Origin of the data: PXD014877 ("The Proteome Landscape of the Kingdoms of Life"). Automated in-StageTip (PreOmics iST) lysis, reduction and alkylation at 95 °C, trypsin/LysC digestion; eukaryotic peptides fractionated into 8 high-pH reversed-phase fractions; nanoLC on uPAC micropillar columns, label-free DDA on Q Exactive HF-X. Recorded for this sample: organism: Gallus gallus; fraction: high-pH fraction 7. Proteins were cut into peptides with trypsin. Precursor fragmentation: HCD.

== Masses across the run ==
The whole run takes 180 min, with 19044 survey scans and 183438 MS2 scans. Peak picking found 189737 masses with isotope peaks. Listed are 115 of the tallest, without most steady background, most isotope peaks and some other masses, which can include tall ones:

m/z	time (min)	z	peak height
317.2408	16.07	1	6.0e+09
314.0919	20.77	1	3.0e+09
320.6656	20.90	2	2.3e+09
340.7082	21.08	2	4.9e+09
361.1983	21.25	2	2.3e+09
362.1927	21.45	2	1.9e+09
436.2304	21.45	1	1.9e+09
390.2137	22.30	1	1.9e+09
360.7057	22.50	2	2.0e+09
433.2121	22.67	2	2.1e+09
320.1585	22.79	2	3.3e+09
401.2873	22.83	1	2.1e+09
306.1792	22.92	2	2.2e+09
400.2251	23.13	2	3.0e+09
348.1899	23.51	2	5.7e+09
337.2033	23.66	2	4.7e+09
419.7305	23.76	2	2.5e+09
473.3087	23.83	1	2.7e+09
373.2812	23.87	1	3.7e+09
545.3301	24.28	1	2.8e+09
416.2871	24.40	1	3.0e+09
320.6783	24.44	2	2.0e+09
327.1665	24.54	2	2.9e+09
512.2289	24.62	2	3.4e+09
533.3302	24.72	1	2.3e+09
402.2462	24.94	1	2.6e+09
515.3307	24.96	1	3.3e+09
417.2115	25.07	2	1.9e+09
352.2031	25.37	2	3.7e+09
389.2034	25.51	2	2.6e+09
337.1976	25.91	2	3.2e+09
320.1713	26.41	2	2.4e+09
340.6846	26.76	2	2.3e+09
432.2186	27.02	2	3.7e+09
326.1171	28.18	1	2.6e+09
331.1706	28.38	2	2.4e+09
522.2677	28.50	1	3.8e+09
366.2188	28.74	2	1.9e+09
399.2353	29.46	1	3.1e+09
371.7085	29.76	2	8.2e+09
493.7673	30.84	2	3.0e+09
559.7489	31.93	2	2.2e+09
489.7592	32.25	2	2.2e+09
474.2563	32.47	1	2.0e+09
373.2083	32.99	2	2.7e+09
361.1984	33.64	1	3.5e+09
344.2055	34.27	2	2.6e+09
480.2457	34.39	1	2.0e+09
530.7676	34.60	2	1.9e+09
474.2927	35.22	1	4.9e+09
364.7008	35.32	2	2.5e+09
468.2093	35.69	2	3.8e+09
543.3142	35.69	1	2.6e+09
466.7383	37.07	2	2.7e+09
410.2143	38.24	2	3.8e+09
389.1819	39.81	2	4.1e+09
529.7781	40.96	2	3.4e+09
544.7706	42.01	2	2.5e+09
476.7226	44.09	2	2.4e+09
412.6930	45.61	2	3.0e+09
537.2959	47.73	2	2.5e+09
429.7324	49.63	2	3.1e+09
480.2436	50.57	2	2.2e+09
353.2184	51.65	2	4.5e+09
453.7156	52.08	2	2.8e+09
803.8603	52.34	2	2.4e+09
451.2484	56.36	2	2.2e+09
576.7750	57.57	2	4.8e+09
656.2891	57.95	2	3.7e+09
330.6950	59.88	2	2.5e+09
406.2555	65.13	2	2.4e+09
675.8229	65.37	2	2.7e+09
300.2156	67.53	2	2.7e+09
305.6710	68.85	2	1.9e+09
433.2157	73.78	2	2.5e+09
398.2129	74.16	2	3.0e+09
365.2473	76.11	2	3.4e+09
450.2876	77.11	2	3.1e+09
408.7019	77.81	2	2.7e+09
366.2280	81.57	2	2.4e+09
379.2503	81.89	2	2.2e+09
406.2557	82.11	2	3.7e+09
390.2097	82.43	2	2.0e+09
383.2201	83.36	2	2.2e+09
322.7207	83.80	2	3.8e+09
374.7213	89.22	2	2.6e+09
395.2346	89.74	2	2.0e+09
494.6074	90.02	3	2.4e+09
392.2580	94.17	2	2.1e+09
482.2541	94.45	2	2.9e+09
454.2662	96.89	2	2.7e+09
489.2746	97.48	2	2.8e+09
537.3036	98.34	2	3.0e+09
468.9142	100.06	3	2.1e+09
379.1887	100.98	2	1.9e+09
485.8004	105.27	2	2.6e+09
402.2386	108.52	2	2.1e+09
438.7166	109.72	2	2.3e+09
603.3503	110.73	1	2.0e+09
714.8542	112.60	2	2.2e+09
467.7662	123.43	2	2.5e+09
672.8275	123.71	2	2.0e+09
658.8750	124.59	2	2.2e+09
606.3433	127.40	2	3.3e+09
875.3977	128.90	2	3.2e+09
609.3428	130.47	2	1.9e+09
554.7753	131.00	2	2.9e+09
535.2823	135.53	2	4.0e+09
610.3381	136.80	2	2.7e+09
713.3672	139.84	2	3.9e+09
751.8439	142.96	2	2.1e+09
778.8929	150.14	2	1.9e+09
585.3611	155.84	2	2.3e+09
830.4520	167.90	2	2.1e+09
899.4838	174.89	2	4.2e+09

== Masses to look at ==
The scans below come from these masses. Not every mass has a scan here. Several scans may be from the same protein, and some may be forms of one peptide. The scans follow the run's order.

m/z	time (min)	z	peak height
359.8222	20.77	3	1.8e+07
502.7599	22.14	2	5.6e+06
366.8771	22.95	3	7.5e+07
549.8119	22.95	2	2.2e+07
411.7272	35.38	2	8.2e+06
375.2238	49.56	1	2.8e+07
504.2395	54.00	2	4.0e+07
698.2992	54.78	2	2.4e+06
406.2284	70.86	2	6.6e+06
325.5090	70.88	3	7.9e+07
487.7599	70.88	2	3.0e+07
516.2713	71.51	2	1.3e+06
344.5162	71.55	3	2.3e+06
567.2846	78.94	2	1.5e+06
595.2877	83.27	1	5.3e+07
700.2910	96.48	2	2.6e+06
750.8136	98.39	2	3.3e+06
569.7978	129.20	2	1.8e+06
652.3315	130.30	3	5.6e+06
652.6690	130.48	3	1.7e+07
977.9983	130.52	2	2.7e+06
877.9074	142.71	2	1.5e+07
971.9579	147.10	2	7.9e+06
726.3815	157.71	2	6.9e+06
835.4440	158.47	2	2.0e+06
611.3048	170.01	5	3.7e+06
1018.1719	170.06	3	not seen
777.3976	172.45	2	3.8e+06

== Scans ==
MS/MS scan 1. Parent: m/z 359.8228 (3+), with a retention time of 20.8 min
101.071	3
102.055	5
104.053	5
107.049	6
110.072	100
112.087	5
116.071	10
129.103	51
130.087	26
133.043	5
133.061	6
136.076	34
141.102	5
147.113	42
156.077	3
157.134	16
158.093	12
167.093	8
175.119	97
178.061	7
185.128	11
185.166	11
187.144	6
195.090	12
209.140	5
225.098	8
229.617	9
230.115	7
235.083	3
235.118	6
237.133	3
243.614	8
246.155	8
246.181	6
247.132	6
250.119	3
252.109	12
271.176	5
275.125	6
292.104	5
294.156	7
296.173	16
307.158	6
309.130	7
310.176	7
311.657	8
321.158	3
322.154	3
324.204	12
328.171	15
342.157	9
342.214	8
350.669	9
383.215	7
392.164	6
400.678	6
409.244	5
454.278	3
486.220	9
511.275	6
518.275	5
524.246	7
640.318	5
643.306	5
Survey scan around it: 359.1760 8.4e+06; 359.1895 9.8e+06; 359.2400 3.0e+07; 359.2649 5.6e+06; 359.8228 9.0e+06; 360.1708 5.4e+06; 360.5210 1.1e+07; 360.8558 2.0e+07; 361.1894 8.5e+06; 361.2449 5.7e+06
Peptide candidates:
1. NYC[Carbamidomethyl]EQHAR: secure
Protein: Guanine nucleotide-binding protein subunit gamma (GNG7, A0A8V1AEY9)
Fragment matches:
175.12  y1
246.16  y2
383.22  y3
511.28  y4
640.32  y5
400.68  y6^2
158.09  y1-NH3
311.66  y5-H2O^2
392.16  y6-NH3^2
250.12  a2
101.07  imm(Q)
102.06  imm(E)
110.07  imm(H)
112.09  imm(R-NH3)
133.04  imm(C(cam))
136.08  imm(Y)

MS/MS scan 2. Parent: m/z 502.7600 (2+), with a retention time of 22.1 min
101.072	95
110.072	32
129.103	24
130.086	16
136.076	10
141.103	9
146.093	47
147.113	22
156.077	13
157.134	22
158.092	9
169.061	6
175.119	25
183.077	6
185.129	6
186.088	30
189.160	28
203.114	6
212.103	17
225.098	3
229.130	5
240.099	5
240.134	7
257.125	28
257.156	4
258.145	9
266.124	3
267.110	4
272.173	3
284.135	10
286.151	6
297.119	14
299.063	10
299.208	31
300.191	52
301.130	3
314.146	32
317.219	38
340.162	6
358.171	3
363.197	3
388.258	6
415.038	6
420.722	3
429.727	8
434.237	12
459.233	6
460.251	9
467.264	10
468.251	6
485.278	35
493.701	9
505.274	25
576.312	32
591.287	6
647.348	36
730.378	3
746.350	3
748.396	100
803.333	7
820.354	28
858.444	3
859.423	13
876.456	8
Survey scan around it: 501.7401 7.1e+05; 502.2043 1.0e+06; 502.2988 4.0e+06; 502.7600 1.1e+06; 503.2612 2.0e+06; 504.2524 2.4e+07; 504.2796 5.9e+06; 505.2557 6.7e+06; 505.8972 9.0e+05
Peptide candidates:
1. GAQTAAAATSR: secure
Protein: Succinate dehydrogenase [ubiquinone] iron-sulfur subunit, mitochondrial (SDHB, Q9YHT2)
Fragment matches:
175.12  y1
363.20  y3
434.24  y4
505.27  y5
576.31  y6
647.35  y7
748.40  y8
876.46  y9
257.13  b3
358.17  b4
158.09  y1-NH3
858.44  y9-H2O
859.42  y9-NH3
429.73  y9-H2O^2
240.10  b3-NH3
340.16  b4-H2O
101.07  a2
229.13  a3

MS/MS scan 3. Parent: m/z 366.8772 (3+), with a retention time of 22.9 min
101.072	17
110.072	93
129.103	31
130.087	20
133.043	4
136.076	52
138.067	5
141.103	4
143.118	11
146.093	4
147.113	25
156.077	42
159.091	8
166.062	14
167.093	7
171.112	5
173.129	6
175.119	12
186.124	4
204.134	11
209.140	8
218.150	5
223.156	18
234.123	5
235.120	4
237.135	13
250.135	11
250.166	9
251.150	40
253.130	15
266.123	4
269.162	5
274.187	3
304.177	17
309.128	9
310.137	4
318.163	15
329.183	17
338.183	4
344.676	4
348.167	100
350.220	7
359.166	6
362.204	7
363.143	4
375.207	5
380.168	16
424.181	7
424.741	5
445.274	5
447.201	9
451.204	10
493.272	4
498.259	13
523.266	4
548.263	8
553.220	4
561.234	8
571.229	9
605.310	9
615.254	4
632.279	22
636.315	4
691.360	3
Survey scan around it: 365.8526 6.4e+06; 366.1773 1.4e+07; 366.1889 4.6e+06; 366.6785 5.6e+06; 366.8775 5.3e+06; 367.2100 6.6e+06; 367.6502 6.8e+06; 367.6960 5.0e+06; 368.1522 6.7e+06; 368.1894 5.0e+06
Peptide candidates:
1. IHVLHHGTGK: secure
Protein: Ubiquitin carboxyl-terminal hydrolase 39 (USP39, A0A8V0X2A6)
Fragment matches:
147.11  y1
204.13  y2
362.20  y4
250.14  y5^2
375.21  y7^2
424.74  y8^2
493.27  y9^2
329.18  y9^3
251.15  b2
350.22  b3
129.10  y1-H2O
130.09  y1-NH3
186.12  y2-H2O
223.16  a2
110.07  imm(H)

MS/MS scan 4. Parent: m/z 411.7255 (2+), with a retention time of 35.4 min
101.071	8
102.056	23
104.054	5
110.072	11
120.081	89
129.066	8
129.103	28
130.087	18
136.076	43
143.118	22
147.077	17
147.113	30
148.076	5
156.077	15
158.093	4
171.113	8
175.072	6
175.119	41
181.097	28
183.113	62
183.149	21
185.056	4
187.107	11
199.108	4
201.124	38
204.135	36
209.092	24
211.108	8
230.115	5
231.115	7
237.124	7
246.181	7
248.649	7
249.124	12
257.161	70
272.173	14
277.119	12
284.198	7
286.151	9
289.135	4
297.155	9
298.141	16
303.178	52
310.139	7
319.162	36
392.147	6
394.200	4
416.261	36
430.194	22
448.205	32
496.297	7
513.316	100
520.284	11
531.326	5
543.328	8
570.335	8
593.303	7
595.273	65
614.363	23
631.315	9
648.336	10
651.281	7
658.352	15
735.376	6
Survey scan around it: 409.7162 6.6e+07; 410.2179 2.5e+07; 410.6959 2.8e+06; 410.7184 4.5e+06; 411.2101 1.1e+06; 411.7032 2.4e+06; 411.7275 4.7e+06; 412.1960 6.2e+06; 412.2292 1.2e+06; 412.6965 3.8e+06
Peptide candidates:
1. [Gln->pyro-Glu]-QPTPIQR: probable
Protein: ATP-dependent RNA helicase DBP10 (DBP10, Q12389, Saccharomyces cerevisiae)
Fragment matches:
175.12  y1
303.18  y2
416.26  y3
513.32  y4
257.16  y4^2
614.36  y5
209.09  b2
310.14  b3
648.34  b6
158.09  y1-NH3
286.15  y2-NH3
248.65  y4-NH3^2
631.32  b6-NH3
181.10  a2
101.07  imm(Q)

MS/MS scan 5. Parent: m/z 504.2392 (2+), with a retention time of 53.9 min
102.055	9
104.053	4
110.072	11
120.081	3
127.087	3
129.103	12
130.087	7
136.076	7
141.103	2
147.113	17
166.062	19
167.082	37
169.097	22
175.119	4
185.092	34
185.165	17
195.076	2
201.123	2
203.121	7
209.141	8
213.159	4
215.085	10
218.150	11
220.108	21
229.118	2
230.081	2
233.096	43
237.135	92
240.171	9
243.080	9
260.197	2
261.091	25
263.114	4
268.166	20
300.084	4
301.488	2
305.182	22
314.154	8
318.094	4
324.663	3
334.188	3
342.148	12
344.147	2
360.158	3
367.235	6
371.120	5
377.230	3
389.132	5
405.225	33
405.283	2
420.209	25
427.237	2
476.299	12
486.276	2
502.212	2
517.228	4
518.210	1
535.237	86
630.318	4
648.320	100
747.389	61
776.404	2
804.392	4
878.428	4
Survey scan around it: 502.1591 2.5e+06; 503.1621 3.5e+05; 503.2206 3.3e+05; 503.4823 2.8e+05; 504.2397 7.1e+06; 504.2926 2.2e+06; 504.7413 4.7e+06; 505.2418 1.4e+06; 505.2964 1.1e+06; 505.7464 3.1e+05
Peptide candidates:
1. EMVLDDSAK: favoured
2. EMVIDDSAK: outside chance
Mass alone cannot separate the I and L versions.
Protein: Sarcoplasmic/endoplasmic reticulum calcium ATPase 1 (Atp2a1, Q8R429, Mus musculus)
Fragment matches under the best match:
147.11  y1
218.15  y2
305.18  y3
420.21  y4
535.24  y5
648.32  y6
324.66  y6^2
747.39  y7
878.43  y8
261.09  b2
360.16  b3
129.10  y1-H2O
130.09  y1-NH3
201.12  y2-NH3
517.23  y5-H2O
518.21  y5-NH3
243.08  b2-H2O
342.15  b3-H2O
102.06  a1
233.10  a2
185.17  int VL-CO
213.16  int VL
229.12  int LD
300.08  int DDS-H2O
318.09  int DDS
344.15  int LDD
389.13  int DDSA
104.05  imm(M)

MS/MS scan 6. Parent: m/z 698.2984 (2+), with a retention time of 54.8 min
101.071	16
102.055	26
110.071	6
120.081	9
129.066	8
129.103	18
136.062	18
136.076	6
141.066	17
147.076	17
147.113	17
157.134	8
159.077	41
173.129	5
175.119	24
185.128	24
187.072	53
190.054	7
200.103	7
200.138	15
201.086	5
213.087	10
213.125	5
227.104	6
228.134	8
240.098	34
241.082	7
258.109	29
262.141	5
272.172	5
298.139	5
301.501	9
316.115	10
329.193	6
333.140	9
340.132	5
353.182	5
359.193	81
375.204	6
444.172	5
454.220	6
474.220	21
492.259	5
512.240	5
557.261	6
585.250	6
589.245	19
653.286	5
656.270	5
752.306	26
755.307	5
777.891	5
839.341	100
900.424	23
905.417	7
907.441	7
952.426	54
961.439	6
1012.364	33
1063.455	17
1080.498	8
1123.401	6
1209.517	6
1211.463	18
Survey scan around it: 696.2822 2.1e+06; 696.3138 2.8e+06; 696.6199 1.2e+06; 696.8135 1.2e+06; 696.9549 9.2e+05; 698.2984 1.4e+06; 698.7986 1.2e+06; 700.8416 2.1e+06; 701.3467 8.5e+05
Peptide candidates:
1. GEEQLSYDDPDK: secure
Protein: Tetratricopeptide repeat protein 30 (IFT70A, A0A8V1AD13)
Fragment matches:
147.11  y1
262.14  y2
359.19  y3
474.22  y4
589.25  y5
752.31  y6
839.34  y7
952.43  y8
1080.50  y9
1209.52  y10
187.07  b2
316.12  b3
444.17  b4
557.26  b5
129.10  y1-H2O
1063.46  y9-NH3
159.08  a2
213.09  int DP
240.10  int EQ-H2O
258.11  int EQ
101.07  imm(Q)
102.06  imm(E)
136.08  imm(Y)

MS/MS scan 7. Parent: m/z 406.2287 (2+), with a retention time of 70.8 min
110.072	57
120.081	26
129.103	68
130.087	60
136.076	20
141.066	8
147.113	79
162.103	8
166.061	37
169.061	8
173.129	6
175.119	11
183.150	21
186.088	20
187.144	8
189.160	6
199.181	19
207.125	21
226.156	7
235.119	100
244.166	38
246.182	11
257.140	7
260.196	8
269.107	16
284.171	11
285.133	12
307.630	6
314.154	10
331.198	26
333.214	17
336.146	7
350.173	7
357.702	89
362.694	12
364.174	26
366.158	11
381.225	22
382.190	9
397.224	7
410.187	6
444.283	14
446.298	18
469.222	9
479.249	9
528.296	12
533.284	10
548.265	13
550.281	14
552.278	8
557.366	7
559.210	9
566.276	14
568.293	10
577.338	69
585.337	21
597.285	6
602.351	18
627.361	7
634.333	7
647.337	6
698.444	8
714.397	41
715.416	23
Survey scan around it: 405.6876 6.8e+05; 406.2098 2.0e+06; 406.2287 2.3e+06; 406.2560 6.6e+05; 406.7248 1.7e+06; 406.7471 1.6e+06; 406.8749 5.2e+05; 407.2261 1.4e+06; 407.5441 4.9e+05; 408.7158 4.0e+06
Peptide candidates:
1. PHMLSVK: secure
Protein: U6 snRNA-associated Sm-like protein LSm2 (LSM2, Q9Y333, Homo sapiens)
Fragment matches:
147.11  y1
246.18  y2
333.21  y3
446.30  y4
577.34  y5
714.40  y6
357.70  y6^2
235.12  b2
366.16  b3
479.25  b4
566.28  b5
129.10  y1-H2O
130.09  y1-NH3
548.27  b5-H2O
647.34  b6-H2O
207.13  a2
397.22  p-H2O^2
269.11  int HM
382.19  int HML
469.22  int HMLS
110.07  imm(H)

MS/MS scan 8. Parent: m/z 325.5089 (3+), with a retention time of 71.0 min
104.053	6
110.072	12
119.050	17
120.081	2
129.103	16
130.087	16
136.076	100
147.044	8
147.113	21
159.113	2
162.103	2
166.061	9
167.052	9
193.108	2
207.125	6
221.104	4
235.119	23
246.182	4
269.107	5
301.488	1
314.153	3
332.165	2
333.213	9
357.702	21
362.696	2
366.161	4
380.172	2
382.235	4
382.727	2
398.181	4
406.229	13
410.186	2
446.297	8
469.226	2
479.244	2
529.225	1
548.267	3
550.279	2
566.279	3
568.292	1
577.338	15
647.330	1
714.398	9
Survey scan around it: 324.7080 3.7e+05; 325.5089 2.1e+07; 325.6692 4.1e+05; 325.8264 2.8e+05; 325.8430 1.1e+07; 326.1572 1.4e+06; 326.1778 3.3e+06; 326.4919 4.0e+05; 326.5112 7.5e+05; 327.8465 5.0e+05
Against scan 7, this peptide measures about 163.06 Da heavier. The two peak together, so the shorter may have broken off the longer in the ion source. The peaks in common include scan 7's y1, y2, y3, y4, y5, y6 and y6^2. Moved by the same mass: that scan's b2 to 398.18 (b3 here), b3 to 529.23 (b4 here).
Peptide candidates:
1. YPHMLSVK: secure
Protein: U6 snRNA-associated Sm-like protein LSm2 (LSM2, Q9Y333, Homo sapiens)
Fragment matches:
147.11  y1
246.18  y2
333.21  y3
446.30  y4
577.34  y5
714.40  y6
357.70  y6^2
406.23  y7^2
398.18  b3
529.23  b4
129.10  y1-H2O
130.09  y1-NH3
380.17  b3-H2O
207.13  int PH-CO
235.12  int PH
269.11  int HM
314.15  int MLS-H2O
332.17  int MLS
366.16  int PHM
469.23  int HMLS
479.24  int PHML
566.28  int PHMLS
104.05  imm(M)
110.07  imm(H)
136.08  imm(Y)

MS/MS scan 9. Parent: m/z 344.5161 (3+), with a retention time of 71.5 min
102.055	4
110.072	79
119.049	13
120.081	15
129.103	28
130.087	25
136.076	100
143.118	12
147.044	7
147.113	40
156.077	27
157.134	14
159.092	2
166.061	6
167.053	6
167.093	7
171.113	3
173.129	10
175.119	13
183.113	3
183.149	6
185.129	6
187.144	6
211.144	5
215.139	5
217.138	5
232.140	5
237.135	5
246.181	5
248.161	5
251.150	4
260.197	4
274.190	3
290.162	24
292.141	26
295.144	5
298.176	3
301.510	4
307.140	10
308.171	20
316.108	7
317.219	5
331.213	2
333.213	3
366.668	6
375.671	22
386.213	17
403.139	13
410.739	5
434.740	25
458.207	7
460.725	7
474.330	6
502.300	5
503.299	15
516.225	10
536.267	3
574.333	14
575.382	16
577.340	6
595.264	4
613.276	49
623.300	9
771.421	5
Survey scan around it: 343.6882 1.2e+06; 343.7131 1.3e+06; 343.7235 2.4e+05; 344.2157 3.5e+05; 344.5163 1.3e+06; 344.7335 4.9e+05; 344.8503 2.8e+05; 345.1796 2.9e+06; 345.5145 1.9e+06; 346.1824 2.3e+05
Against scan 8, the neutral mass is about 57.02 Da heavier. The peaks in common include that scan's y1, y2, y3 and y5. Shifted by that mass, divided by the ion's charge: that scan's y6 to 771.42, y6^2 to 386.21, y7^2 to 434.74.
Peptide candidates:
1. YPH[Carbamidomethyl]MLSVK: probable
Protein: U6 snRNA-associated Sm-like protein LSm2 (LSM2, Q9Y333, Homo sapiens)
Fragment matches:
147.11  y1
246.18  y2
333.21  y3
577.34  y5
771.42  y6
386.21  y6^2
434.74  y7^2
290.16  y7^3
129.10  y1-H2O
130.09  y1-NH3
215.14  y4-NH3^2
536.27  int PH[Carbamidomethyl]ML
623.30  int PH[Carbamidomethyl]MLS
110.07  imm(H)
136.08  imm(Y)

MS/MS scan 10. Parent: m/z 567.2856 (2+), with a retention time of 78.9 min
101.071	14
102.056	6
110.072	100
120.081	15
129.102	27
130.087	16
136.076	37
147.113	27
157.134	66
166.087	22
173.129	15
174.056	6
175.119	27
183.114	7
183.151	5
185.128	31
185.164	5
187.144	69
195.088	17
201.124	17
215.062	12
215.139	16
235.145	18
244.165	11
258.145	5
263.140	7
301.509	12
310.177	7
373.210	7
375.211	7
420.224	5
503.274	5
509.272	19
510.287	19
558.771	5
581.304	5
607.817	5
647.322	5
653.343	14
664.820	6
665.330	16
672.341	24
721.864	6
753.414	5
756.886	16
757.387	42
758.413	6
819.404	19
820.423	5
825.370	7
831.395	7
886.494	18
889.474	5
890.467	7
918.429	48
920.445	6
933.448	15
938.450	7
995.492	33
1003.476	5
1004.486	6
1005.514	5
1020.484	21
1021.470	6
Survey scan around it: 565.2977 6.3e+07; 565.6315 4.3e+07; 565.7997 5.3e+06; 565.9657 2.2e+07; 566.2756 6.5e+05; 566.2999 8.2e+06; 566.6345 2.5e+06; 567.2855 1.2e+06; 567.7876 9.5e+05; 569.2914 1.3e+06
Peptide candidates:
1. LSNFYAQYK: secure
Protein: Succinate dehydrogenase [ubiquinone] iron-sulfur subunit, mitochondrial (SDHB, Q9YHT2)
Fragment matches:
147.11  y1
310.18  y2
509.27  y4
672.34  y5
819.40  y6
933.45  y7
1020.48  y8
201.12  b2
129.10  y1-H2O
130.09  y1-NH3
420.22  y3-H2O
183.11  b2-H2O
173.13  a2
558.77  p-NH3^2
101.07  imm(Q)
120.08  imm(F)
136.08  imm(Y)

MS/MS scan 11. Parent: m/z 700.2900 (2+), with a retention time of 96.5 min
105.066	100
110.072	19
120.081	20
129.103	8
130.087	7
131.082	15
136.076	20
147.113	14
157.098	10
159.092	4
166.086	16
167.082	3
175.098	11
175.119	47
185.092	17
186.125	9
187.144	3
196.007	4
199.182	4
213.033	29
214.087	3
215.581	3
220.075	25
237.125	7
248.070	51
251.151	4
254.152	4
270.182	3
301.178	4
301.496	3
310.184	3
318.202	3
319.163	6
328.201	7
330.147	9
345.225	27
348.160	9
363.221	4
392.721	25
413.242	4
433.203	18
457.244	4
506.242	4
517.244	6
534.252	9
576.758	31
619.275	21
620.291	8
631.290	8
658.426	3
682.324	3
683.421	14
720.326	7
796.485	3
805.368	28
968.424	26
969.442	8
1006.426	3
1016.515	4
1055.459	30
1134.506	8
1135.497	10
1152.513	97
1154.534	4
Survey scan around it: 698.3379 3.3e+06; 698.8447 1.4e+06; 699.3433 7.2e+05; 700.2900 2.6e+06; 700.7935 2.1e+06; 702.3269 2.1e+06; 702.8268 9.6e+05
Peptide candidates:
1. SC[Carbamidomethyl]PSYWWNGDK: secure
Protein: Succinate dehydrogenase [ubiquinone] iron-sulfur subunit, mitochondrial (SDHB, Q9YHT2)
Fragment matches:
147.11  y1
319.16  y3
433.20  y4
619.28  y5
805.37  y6
968.42  y7
1055.46  y8
1152.51  y9
576.76  y9^2
248.07  b2
129.10  y1-H2O
130.09  y1-NH3
1134.51  y9-H2O
1135.50  y9-NH3
220.08  a2
157.10  int PS-CO
167.08  int PS-H2O
185.09  int PS
136.08  imm(Y)
159.09  imm(W)

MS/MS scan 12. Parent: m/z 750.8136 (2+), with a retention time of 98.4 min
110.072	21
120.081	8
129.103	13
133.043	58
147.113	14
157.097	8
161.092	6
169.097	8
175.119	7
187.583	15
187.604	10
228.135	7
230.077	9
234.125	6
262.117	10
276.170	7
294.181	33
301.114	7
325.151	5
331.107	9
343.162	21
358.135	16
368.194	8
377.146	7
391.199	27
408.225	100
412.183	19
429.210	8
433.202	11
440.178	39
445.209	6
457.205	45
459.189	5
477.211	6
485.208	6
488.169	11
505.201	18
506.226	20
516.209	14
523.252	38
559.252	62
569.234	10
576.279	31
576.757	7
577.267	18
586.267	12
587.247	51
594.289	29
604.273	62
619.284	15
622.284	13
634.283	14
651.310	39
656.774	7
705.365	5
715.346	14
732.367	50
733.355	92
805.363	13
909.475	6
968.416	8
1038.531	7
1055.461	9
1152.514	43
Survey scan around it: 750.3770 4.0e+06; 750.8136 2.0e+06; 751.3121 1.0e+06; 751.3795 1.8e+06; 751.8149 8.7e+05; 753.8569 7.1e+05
Compared with scan 11, the neutral mass is about 101.05 Da heavier. Recurring here: scan 11's y1, y4, y5, y6, y7, y8, y9 and y9^2.
Peptide candidates:
1. TSC[Carbamidomethyl]PSYWWNGDK: probable
Protein: Succinate dehydrogenase [ubiquinone] iron-sulfur subunit, mitochondrial (SDHB, Q9YHT2)
Fragment matches:
147.11  y1
433.20  y4
619.28  y5
805.36  y6
968.42  y7
1055.46  y8
1152.51  y9
576.76  y9^2
656.77  y10^2
129.10  y1-H2O
331.11  b3-H2O
161.09  a2
133.04  imm(C(cam))

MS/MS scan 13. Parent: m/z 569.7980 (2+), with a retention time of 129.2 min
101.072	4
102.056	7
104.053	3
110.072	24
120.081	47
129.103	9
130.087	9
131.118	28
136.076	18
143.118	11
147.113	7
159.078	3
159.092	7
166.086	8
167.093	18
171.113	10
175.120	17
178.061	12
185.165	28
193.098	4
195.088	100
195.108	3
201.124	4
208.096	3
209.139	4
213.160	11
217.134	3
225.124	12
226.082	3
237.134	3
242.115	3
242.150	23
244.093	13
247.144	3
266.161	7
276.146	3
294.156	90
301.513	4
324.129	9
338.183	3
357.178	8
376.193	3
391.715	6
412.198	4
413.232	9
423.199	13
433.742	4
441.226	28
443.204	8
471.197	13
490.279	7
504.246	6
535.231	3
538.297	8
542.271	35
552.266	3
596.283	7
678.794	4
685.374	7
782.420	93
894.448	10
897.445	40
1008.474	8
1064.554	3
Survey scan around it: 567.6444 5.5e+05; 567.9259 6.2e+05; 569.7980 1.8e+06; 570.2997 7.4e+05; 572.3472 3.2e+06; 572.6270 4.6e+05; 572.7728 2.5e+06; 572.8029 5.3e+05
Peptide candidates:
1. LQDPFSLYR: secure
Protein: Succinate dehydrogenase [ubiquinone] iron-sulfur subunit, mitochondrial (SDHB, Q9YHT2)
Fragment matches:
175.12  y1
338.18  y2
538.30  y4
685.37  y5
782.42  y6
391.72  y6^2
897.45  y7
242.15  b2
357.18  b3
1008.47  y8-NH3
504.25  y8-H2O^2
225.12  b2-NH3
101.07  imm(Q)
120.08  imm(F)
136.08  imm(Y)

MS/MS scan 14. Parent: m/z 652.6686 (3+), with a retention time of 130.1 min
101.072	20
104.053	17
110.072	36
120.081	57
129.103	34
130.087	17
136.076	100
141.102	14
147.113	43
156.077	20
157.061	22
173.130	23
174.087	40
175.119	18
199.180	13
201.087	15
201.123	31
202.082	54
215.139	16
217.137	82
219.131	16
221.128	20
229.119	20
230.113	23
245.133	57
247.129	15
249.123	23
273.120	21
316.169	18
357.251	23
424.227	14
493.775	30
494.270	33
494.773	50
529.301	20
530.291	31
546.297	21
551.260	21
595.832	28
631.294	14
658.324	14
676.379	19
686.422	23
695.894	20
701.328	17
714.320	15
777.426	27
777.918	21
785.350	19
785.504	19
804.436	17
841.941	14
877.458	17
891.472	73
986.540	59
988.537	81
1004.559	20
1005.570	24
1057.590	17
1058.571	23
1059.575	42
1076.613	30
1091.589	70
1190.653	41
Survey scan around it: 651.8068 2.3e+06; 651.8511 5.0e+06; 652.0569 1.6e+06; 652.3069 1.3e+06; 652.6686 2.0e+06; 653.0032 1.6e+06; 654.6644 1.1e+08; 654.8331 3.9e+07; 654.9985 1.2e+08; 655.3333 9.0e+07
Peptide candidates:
1. NSAEYSIVSISQFRPEK with an M+1 precursor: secure
Protein: GDP-Man:Man(3)GlcNAc(2)-PP-Dol alpha-1,2-mannosyltransferase (ALG11, A0A8V0X5Y1)
Fragment matches:
147.11  y1
676.38  y5
804.44  y6
891.47  y7
1004.56  y8
1091.59  y9
546.30  y9^2
1190.65  y10
595.83  y10^2
695.89  y12^2
777.43  y13^2
841.94  y14^2
877.46  y15^2
202.08  b2
273.12  b3
129.10  y1-H2O
130.09  y1-NH3
986.54  y8-H2O
493.78  y8-H2O^2
494.27  y8-NH3^2
174.09  a2
173.13  int SI-CO
201.09  int AE
201.12  int SI
101.07  imm(Q)
120.08  imm(F)
136.08  imm(Y)
494.77  y8-NH3^2+i
1005.57  y8+i

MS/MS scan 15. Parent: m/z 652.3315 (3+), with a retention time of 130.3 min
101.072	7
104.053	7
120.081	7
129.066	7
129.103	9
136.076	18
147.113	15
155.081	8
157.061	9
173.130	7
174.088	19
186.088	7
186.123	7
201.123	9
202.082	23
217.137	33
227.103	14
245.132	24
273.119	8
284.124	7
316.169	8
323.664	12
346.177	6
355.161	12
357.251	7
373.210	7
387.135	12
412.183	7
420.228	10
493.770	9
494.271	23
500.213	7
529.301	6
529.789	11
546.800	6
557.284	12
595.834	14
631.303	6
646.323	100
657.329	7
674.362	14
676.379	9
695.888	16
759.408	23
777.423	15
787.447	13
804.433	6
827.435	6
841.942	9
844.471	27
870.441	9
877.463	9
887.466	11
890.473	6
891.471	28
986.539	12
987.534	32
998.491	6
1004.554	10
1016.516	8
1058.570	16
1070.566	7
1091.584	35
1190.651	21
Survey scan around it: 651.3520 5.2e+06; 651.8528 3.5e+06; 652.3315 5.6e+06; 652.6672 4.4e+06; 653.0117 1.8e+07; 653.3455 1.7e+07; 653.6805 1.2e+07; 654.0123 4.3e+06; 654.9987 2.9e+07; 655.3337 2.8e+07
Peptide candidates:
1. NSAEYSIVSISQFRPEK: secure
Protein: GDP-Man:Man(3)GlcNAc(2)-PP-Dol alpha-1,2-mannosyltransferase (ALG11, A0A8V0X5Y1)
Fragment matches:
147.11  y1
373.21  y3
676.38  y5
804.43  y6
891.47  y7
1004.55  y8
1091.58  y9
1190.65  y10
595.83  y10^2
695.89  y12^2
777.42  y13^2
841.94  y14^2
877.46  y15^2
202.08  b2
273.12  b3
129.10  y1-H2O
986.54  y8-H2O
987.53  y8-NH3
493.77  y8-H2O^2
494.27  y8-NH3^2
174.09  a2
646.32  p-H2O^3
173.13  int SI-CO
201.12  int SI
227.10  int PE
101.07  imm(Q)
120.08  imm(F)
136.08  imm(Y)

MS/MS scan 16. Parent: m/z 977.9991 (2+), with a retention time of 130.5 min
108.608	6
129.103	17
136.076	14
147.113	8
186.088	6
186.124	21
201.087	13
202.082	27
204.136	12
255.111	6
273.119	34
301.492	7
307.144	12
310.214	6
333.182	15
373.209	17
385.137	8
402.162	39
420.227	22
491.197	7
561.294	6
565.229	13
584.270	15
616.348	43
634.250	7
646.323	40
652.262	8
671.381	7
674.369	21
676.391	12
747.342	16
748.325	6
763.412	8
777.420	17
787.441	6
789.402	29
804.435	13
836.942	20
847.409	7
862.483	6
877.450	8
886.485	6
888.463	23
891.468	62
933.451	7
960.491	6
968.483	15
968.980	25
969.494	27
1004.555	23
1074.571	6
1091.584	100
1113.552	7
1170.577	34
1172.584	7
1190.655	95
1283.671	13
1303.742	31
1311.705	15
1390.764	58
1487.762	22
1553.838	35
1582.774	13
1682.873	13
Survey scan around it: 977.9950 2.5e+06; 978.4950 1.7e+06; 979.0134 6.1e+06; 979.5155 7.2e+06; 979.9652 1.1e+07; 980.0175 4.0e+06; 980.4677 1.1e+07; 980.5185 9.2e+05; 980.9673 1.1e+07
Same neutral mass as scan 15, at another charge and at about the same time. Shared peaks include that scan's y3, y6, y7, y8, y9, y10, y13^2 and y15^2.
Peptide candidates:
1. NSAEYSIVSISQFRPEK: secure
Protein: GDP-Man:Man(3)GlcNAc(2)-PP-Dol alpha-1,2-mannosyltransferase (ALG11, A0A8V0X5Y1)
Fragment matches:
147.11  y1
373.21  y3
804.44  y6
891.47  y7
1004.56  y8
1091.58  y9
1190.66  y10
1303.74  y11
1390.76  y12
1553.84  y13
777.42  y13^2
1682.87  y14
877.45  y15^2
202.08  b2
273.12  b3
402.16  b4
565.23  b5
652.26  b6
1582.77  b14
129.10  y1-H2O
1074.57  y9-NH3
255.11  b3-H2O
385.14  b4-NH3
634.25  b6-H2O
747.34  b7-H2O
748.33  b7-NH3
968.98  p-H2O^2
969.49  p-NH3^2
201.09  int AE
136.08  imm(Y)

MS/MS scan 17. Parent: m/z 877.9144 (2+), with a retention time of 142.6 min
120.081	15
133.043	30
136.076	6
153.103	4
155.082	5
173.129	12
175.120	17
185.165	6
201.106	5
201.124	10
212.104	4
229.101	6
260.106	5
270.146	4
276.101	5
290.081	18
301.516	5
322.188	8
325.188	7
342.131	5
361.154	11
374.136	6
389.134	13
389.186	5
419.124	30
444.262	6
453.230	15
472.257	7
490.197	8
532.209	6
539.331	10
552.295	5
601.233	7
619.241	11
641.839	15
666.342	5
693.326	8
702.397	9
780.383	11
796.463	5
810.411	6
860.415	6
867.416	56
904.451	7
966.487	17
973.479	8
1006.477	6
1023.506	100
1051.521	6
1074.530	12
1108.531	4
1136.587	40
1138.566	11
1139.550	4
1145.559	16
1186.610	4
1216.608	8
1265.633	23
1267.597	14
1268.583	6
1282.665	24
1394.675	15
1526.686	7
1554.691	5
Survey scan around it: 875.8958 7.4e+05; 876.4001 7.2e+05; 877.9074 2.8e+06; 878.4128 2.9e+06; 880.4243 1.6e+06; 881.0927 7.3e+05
Peptide candidates:
1. SLC[Carbamidomethyl]EELGVSNNVMFR: secure
Protein: GDP-Man:Man(3)GlcNAc(2)-PP-Dol alpha-1,2-mannosyltransferase (ALG11, A0A8V0X5Y1)
Fragment matches:
175.12  y1
322.19  y2
453.23  y3
552.30  y4
666.34  y5
780.38  y6
867.42  y7
966.49  y8
1023.51  y9
1136.59  y10
1265.63  y11
1394.68  y12
201.12  b2
361.15  b3
490.20  b4
619.24  b5
1006.48  y9-NH3
601.23  b5-H2O
173.13  a2
290.08  int C[Carbamidomethyl]E
419.12  int C[Carbamidomethyl]EE
532.21  int LC[Carbamidomethyl]EE
120.08  imm(F)
133.04  imm(C(cam))

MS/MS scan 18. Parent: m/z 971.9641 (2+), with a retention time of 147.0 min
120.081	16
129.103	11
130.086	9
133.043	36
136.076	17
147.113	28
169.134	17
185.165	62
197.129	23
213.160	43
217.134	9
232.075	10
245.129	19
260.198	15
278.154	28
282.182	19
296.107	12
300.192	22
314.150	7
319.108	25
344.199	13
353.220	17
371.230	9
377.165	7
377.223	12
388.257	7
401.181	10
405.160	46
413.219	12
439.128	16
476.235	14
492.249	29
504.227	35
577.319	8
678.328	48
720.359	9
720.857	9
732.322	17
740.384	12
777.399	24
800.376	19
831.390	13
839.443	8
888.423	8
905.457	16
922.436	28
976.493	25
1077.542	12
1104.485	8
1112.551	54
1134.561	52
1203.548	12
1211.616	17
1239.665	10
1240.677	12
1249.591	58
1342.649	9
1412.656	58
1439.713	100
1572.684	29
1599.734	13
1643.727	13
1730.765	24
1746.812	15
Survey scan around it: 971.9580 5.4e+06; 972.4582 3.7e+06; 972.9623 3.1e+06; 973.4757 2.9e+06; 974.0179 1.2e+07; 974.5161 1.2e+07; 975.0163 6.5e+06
Peptide candidates:
1. VPFC[Carbamidomethyl]PMVGSEVYSTEIK: probable
Protein: RuvB-like helicase (RUVBL1, A0A8V1AE58)
Fragment matches:
147.11  y1
260.20  y2
577.32  y5
740.38  y6
1112.55  y10
1211.62  y11
1342.65  y12
1439.71  y13
720.36  y13^2
1599.73  y14
800.38  y14^2
1746.81  y15
922.44  y16^2
197.13  b2
344.20  b3
504.23  b4
732.32  b6
831.39  b7
1104.49  b10
1203.55  b11
129.10  y1-H2O
130.09  y1-NH3
371.23  y3-H2O
476.24  y8-NH3^2
169.13  a2
405.16  int PFC[Carbamidomethyl]
120.08  imm(F)
133.04  imm(C(cam))
136.08  imm(Y)
720.86  y13^2+i
Probable second peptide in the scan: LVSAC[Carbamidomethyl]YDGTAQVWDVMK/2 at m/z 971.96, with b2 213.16, y2 278.15, b3 300.19, y3 377.22, y4 492.25, y5 678.33, y6 777.40, y7 905.46, y8 976.49, y9 1077.54, y10 1134.56, y11 1249.59, y12 1412.66, y13 1572.68, y14 1643.73, y15 1730.77

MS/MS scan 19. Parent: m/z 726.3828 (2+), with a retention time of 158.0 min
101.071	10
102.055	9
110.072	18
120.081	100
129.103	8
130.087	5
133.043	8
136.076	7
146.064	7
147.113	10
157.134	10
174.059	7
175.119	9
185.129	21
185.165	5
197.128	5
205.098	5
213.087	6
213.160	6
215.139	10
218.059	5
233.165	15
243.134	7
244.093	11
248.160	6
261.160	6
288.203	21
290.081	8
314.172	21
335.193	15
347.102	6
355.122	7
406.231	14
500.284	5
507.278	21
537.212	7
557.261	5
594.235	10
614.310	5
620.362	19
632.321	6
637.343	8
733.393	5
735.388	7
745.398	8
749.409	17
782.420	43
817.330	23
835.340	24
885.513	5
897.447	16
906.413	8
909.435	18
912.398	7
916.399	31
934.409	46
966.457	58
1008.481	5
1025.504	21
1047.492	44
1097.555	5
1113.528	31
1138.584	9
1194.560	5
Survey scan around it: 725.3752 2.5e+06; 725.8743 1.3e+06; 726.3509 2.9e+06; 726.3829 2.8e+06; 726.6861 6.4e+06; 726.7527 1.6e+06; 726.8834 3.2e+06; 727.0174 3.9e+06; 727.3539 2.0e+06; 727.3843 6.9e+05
Relative to scan 13, this peptide measures about 313.17 Da heavier. The peaks in common include scan 13's y1, y6 and y7.
Peptide candidates:
1. LAQ[Deamidated]LQDPFSLYR: secure
Protein: Succinate dehydrogenase [ubiquinone] iron-sulfur subunit, mitochondrial (SDHB, Q9YHT2)
Fragment matches:
175.12  y1
782.42  y6
897.45  y7
1025.50  y8
1138.58  y9
185.13  b2
314.17  b3
1008.48  y8-NH3
1097.56  b10-NH3
157.13  a2
101.07  imm(Q)
120.08  imm(F)
136.08  imm(Y)

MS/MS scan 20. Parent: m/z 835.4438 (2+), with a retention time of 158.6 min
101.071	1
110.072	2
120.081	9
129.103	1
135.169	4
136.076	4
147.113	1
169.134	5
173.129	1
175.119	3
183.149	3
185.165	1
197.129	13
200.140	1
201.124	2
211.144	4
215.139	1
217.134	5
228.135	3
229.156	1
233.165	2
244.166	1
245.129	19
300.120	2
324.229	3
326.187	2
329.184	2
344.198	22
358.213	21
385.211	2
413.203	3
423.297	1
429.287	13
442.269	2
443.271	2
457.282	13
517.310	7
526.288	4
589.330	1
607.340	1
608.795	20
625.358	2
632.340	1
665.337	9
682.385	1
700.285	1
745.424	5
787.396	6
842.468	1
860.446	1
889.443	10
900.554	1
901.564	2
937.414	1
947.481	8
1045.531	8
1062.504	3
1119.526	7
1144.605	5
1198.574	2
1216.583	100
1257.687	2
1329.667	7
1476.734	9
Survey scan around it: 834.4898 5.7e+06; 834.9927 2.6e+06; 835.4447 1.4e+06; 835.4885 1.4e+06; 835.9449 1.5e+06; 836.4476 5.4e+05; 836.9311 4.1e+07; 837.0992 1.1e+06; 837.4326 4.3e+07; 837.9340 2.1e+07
Peptide candidates:
1. SDPLLVGVPASENPFK: probable
Protein: Guanine nucleotide-binding protein subunit gamma (GNG7, A0A8V1AEY9)
Fragment matches:
147.11  y1
889.44  y8
1045.53  y10
1144.61  y11
1257.69  y12
300.12  b3
413.20  b4
526.29  b5
625.36  b6
682.39  b7
129.10  y1-H2O
607.34  b6-H2O
385.21  a4
120.08  imm(F)

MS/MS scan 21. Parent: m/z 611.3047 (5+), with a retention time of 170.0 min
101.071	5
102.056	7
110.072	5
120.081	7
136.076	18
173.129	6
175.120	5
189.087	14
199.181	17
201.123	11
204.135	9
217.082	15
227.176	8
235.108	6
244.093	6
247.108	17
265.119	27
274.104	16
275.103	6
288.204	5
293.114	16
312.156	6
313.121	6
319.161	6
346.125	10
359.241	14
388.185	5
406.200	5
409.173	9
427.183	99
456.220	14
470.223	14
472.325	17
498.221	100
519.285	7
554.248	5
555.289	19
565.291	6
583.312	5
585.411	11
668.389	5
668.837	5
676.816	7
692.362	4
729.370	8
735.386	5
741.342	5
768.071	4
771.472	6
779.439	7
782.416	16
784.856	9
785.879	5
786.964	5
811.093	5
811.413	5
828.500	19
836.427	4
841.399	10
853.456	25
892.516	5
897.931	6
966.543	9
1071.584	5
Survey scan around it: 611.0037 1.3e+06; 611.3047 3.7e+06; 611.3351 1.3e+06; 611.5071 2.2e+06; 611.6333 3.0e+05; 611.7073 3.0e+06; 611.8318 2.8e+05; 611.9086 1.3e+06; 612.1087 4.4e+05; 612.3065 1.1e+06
Peptide candidates:
1. EYLSEEVQAVHAHTTYDLIANIVHDGK: probable
Protein: Ubiquitin carboxyl-terminal hydrolase 39 (USP39, A0A8V0X2A6)
Fragment matches:
204.14  y2
319.16  y3
456.22  y4
555.29  y5
782.42  y7
853.46  y8
966.54  y9
692.36  y19^3
768.07  y21^3
811.09  y22^3
293.11  b2
406.20  b3
836.43  y8-NH3
275.10  b2-H2O
388.19  b3-H2O
102.06  a1
265.12  a2
346.13  int SEE
101.07  imm(Q)
110.07  imm(H)
136.08  imm(Y)

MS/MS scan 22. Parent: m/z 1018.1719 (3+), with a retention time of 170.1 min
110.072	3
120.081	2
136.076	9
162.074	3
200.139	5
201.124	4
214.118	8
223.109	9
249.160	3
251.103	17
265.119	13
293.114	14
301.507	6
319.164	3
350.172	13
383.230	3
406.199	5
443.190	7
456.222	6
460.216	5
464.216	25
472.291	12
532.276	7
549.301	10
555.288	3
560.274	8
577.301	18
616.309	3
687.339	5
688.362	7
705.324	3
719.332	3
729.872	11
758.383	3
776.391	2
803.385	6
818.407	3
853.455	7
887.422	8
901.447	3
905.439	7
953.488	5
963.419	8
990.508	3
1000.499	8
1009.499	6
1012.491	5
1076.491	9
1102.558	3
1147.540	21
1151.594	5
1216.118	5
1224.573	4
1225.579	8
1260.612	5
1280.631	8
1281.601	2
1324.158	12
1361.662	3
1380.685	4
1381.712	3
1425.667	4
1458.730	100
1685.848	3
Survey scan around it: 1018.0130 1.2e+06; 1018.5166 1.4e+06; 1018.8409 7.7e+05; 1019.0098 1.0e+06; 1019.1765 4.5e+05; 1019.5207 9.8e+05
Same neutral mass as scan 21, in a different charge state and at about the same time. Shared peaks include scan 21's b2, b3, y3, y4, y5 and y8.
Peptide candidates:
1. EYLSEEVQAVHAHTTYDLIANIVHDGK: probable
Protein: Ubiquitin carboxyl-terminal hydrolase 39 (USP39, A0A8V0X2A6)
Fragment matches:
319.16  y3
456.22  y4
555.29  y5
853.46  y8
1458.73  y13
729.87  y13^2
1151.59  y21^2
1216.12  y22^2
1280.63  y23^2
1324.16  y24^2
1380.69  y25^2
293.11  b2
406.20  b3
265.12  a2
1012.49  p-NH3^3
201.12  int LS
110.07  imm(H)
136.08  imm(Y)

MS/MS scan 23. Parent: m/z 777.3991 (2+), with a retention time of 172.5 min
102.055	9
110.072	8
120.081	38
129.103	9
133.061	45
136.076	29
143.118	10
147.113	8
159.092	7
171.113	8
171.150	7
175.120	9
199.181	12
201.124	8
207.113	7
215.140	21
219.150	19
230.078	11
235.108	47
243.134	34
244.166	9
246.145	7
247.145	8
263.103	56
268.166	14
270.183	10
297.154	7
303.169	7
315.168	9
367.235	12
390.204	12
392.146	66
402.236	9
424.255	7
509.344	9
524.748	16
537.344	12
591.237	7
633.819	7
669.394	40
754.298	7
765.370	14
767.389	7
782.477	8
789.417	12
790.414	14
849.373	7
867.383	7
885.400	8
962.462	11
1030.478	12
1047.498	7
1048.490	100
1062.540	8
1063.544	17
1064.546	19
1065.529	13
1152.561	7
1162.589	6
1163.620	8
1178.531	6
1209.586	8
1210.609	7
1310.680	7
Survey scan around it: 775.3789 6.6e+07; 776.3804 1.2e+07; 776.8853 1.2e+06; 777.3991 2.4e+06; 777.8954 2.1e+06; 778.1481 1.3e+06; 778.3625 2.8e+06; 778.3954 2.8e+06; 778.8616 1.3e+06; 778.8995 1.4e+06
Peptide candidates:
1. AYDGTTYLPGIVGLN: secure
Protein: Ubiquitin carboxyl-terminal hydrolase 39 (USP39, A0A8V0X2A6)
Fragment matches:
133.06  y1
246.15  y2
303.17  y3
402.24  y4
669.39  y7
782.48  y8
235.11  b2
885.40  b8
1152.56  b11
591.24  b6-H2O
754.30  b7-H2O
867.38  b8-H2O
207.11  a2
268.17  int LPG
270.18  int GIV
367.24  int PGIV
424.26  int PGIVG
537.34  int PGIVGL
136.08  imm(Y)

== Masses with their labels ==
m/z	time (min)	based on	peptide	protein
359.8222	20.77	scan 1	NYC[Carbamidomethyl]EQHAR	GNG7
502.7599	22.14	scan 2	GAQTAAAATSR	SDHB
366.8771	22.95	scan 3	IHVLHHGTGK	USP39
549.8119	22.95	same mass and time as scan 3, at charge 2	IHVLHHGTGK	USP39
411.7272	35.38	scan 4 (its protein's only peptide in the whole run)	[Gln->pyro-Glu]-QPTPIQR	DBP10 (rests on one peptide)
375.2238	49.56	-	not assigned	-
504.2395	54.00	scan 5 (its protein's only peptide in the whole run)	EMVLDDSAK (I or L uncertain)	Atp2a1 (rests on one peptide)
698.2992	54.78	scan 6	GEEQLSYDDPDK	IFT70A
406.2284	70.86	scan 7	PHMLSVK	LSM2
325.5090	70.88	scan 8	YPHMLSVK	LSM2
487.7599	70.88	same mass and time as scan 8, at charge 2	YPHMLSVK	LSM2
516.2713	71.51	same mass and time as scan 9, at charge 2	YPH[Carbamidomethyl]MLSVK	LSM2
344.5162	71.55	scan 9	YPH[Carbamidomethyl]MLSVK	LSM2
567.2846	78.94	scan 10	LSNFYAQYK	SDHB
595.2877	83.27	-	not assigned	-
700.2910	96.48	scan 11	SC[Carbamidomethyl]PSYWWNGDK	SDHB
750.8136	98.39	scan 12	TSC[Carbamidomethyl]PSYWWNGDK	SDHB
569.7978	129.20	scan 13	LQDPFSLYR	SDHB
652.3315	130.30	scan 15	NSAEYSIVSISQFRPEK	ALG11
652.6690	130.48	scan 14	NSAEYSIVSISQFRPEK with an M+1 precursor	ALG11
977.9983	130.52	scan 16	NSAEYSIVSISQFRPEK	ALG11
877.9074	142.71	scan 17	SLC[Carbamidomethyl]EELGVSNNVMFR	ALG11
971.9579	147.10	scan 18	VPFC[Carbamidomethyl]PMVGSEVYSTEIK	RUVBL1
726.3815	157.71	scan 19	LAQ[Deamidated]LQDPFSLYR	SDHB
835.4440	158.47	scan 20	SDPLLVGVPASENPFK	GNG7
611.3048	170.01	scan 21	EYLSEEVQAVHAHTTYDLIANIVHDGK	USP39
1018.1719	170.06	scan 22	EYLSEEVQAVHAHTTYDLIANIVHDGK	USP39
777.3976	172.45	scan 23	AYDGTTYLPGIVGLN	USP39

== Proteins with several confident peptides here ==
- Scans 1 and 20: 2 peptides of Guanine nucleotide-binding protein subunit gamma (GNG7, A0A8V1AEY9). These scans cover residues 154-177 of its 185 residues.
- Scans 2, 10, 11, 12, 13 and 19: 6 peptides of Succinate dehydrogenase [ubiquinone] iron-sulfur subunit, mitochondrial (SDHB, Q9YHT2). These scans cover residues 38-48, 153-161, 204-215 and 241-252 of its 290 residues.
- Scans 3, 21, 22 and 23: 3 peptides of Ubiquitin carboxyl-terminal hydrolase 39 (USP39, A0A8V0X2A6). These scans cover residues 265-279, 533-559 and 567-576 of its 616 residues.
- Scans 7, 8 and 9: 2 peptides of U6 snRNA-associated Sm-like protein LSm2 (LSM2, Q9Y333, Homo sapiens). These scans cover residues 51-58 of its 95 residues.
- Scans 14, 15, 16 and 17: 2 peptides of GDP-Man:Man(3)GlcNAc(2)-PP-Dol alpha-1,2-mannosyltransferase (ALG11, A0A8V0X5Y1). These scans cover residues 323-339 and 385-399 of its 518 residues.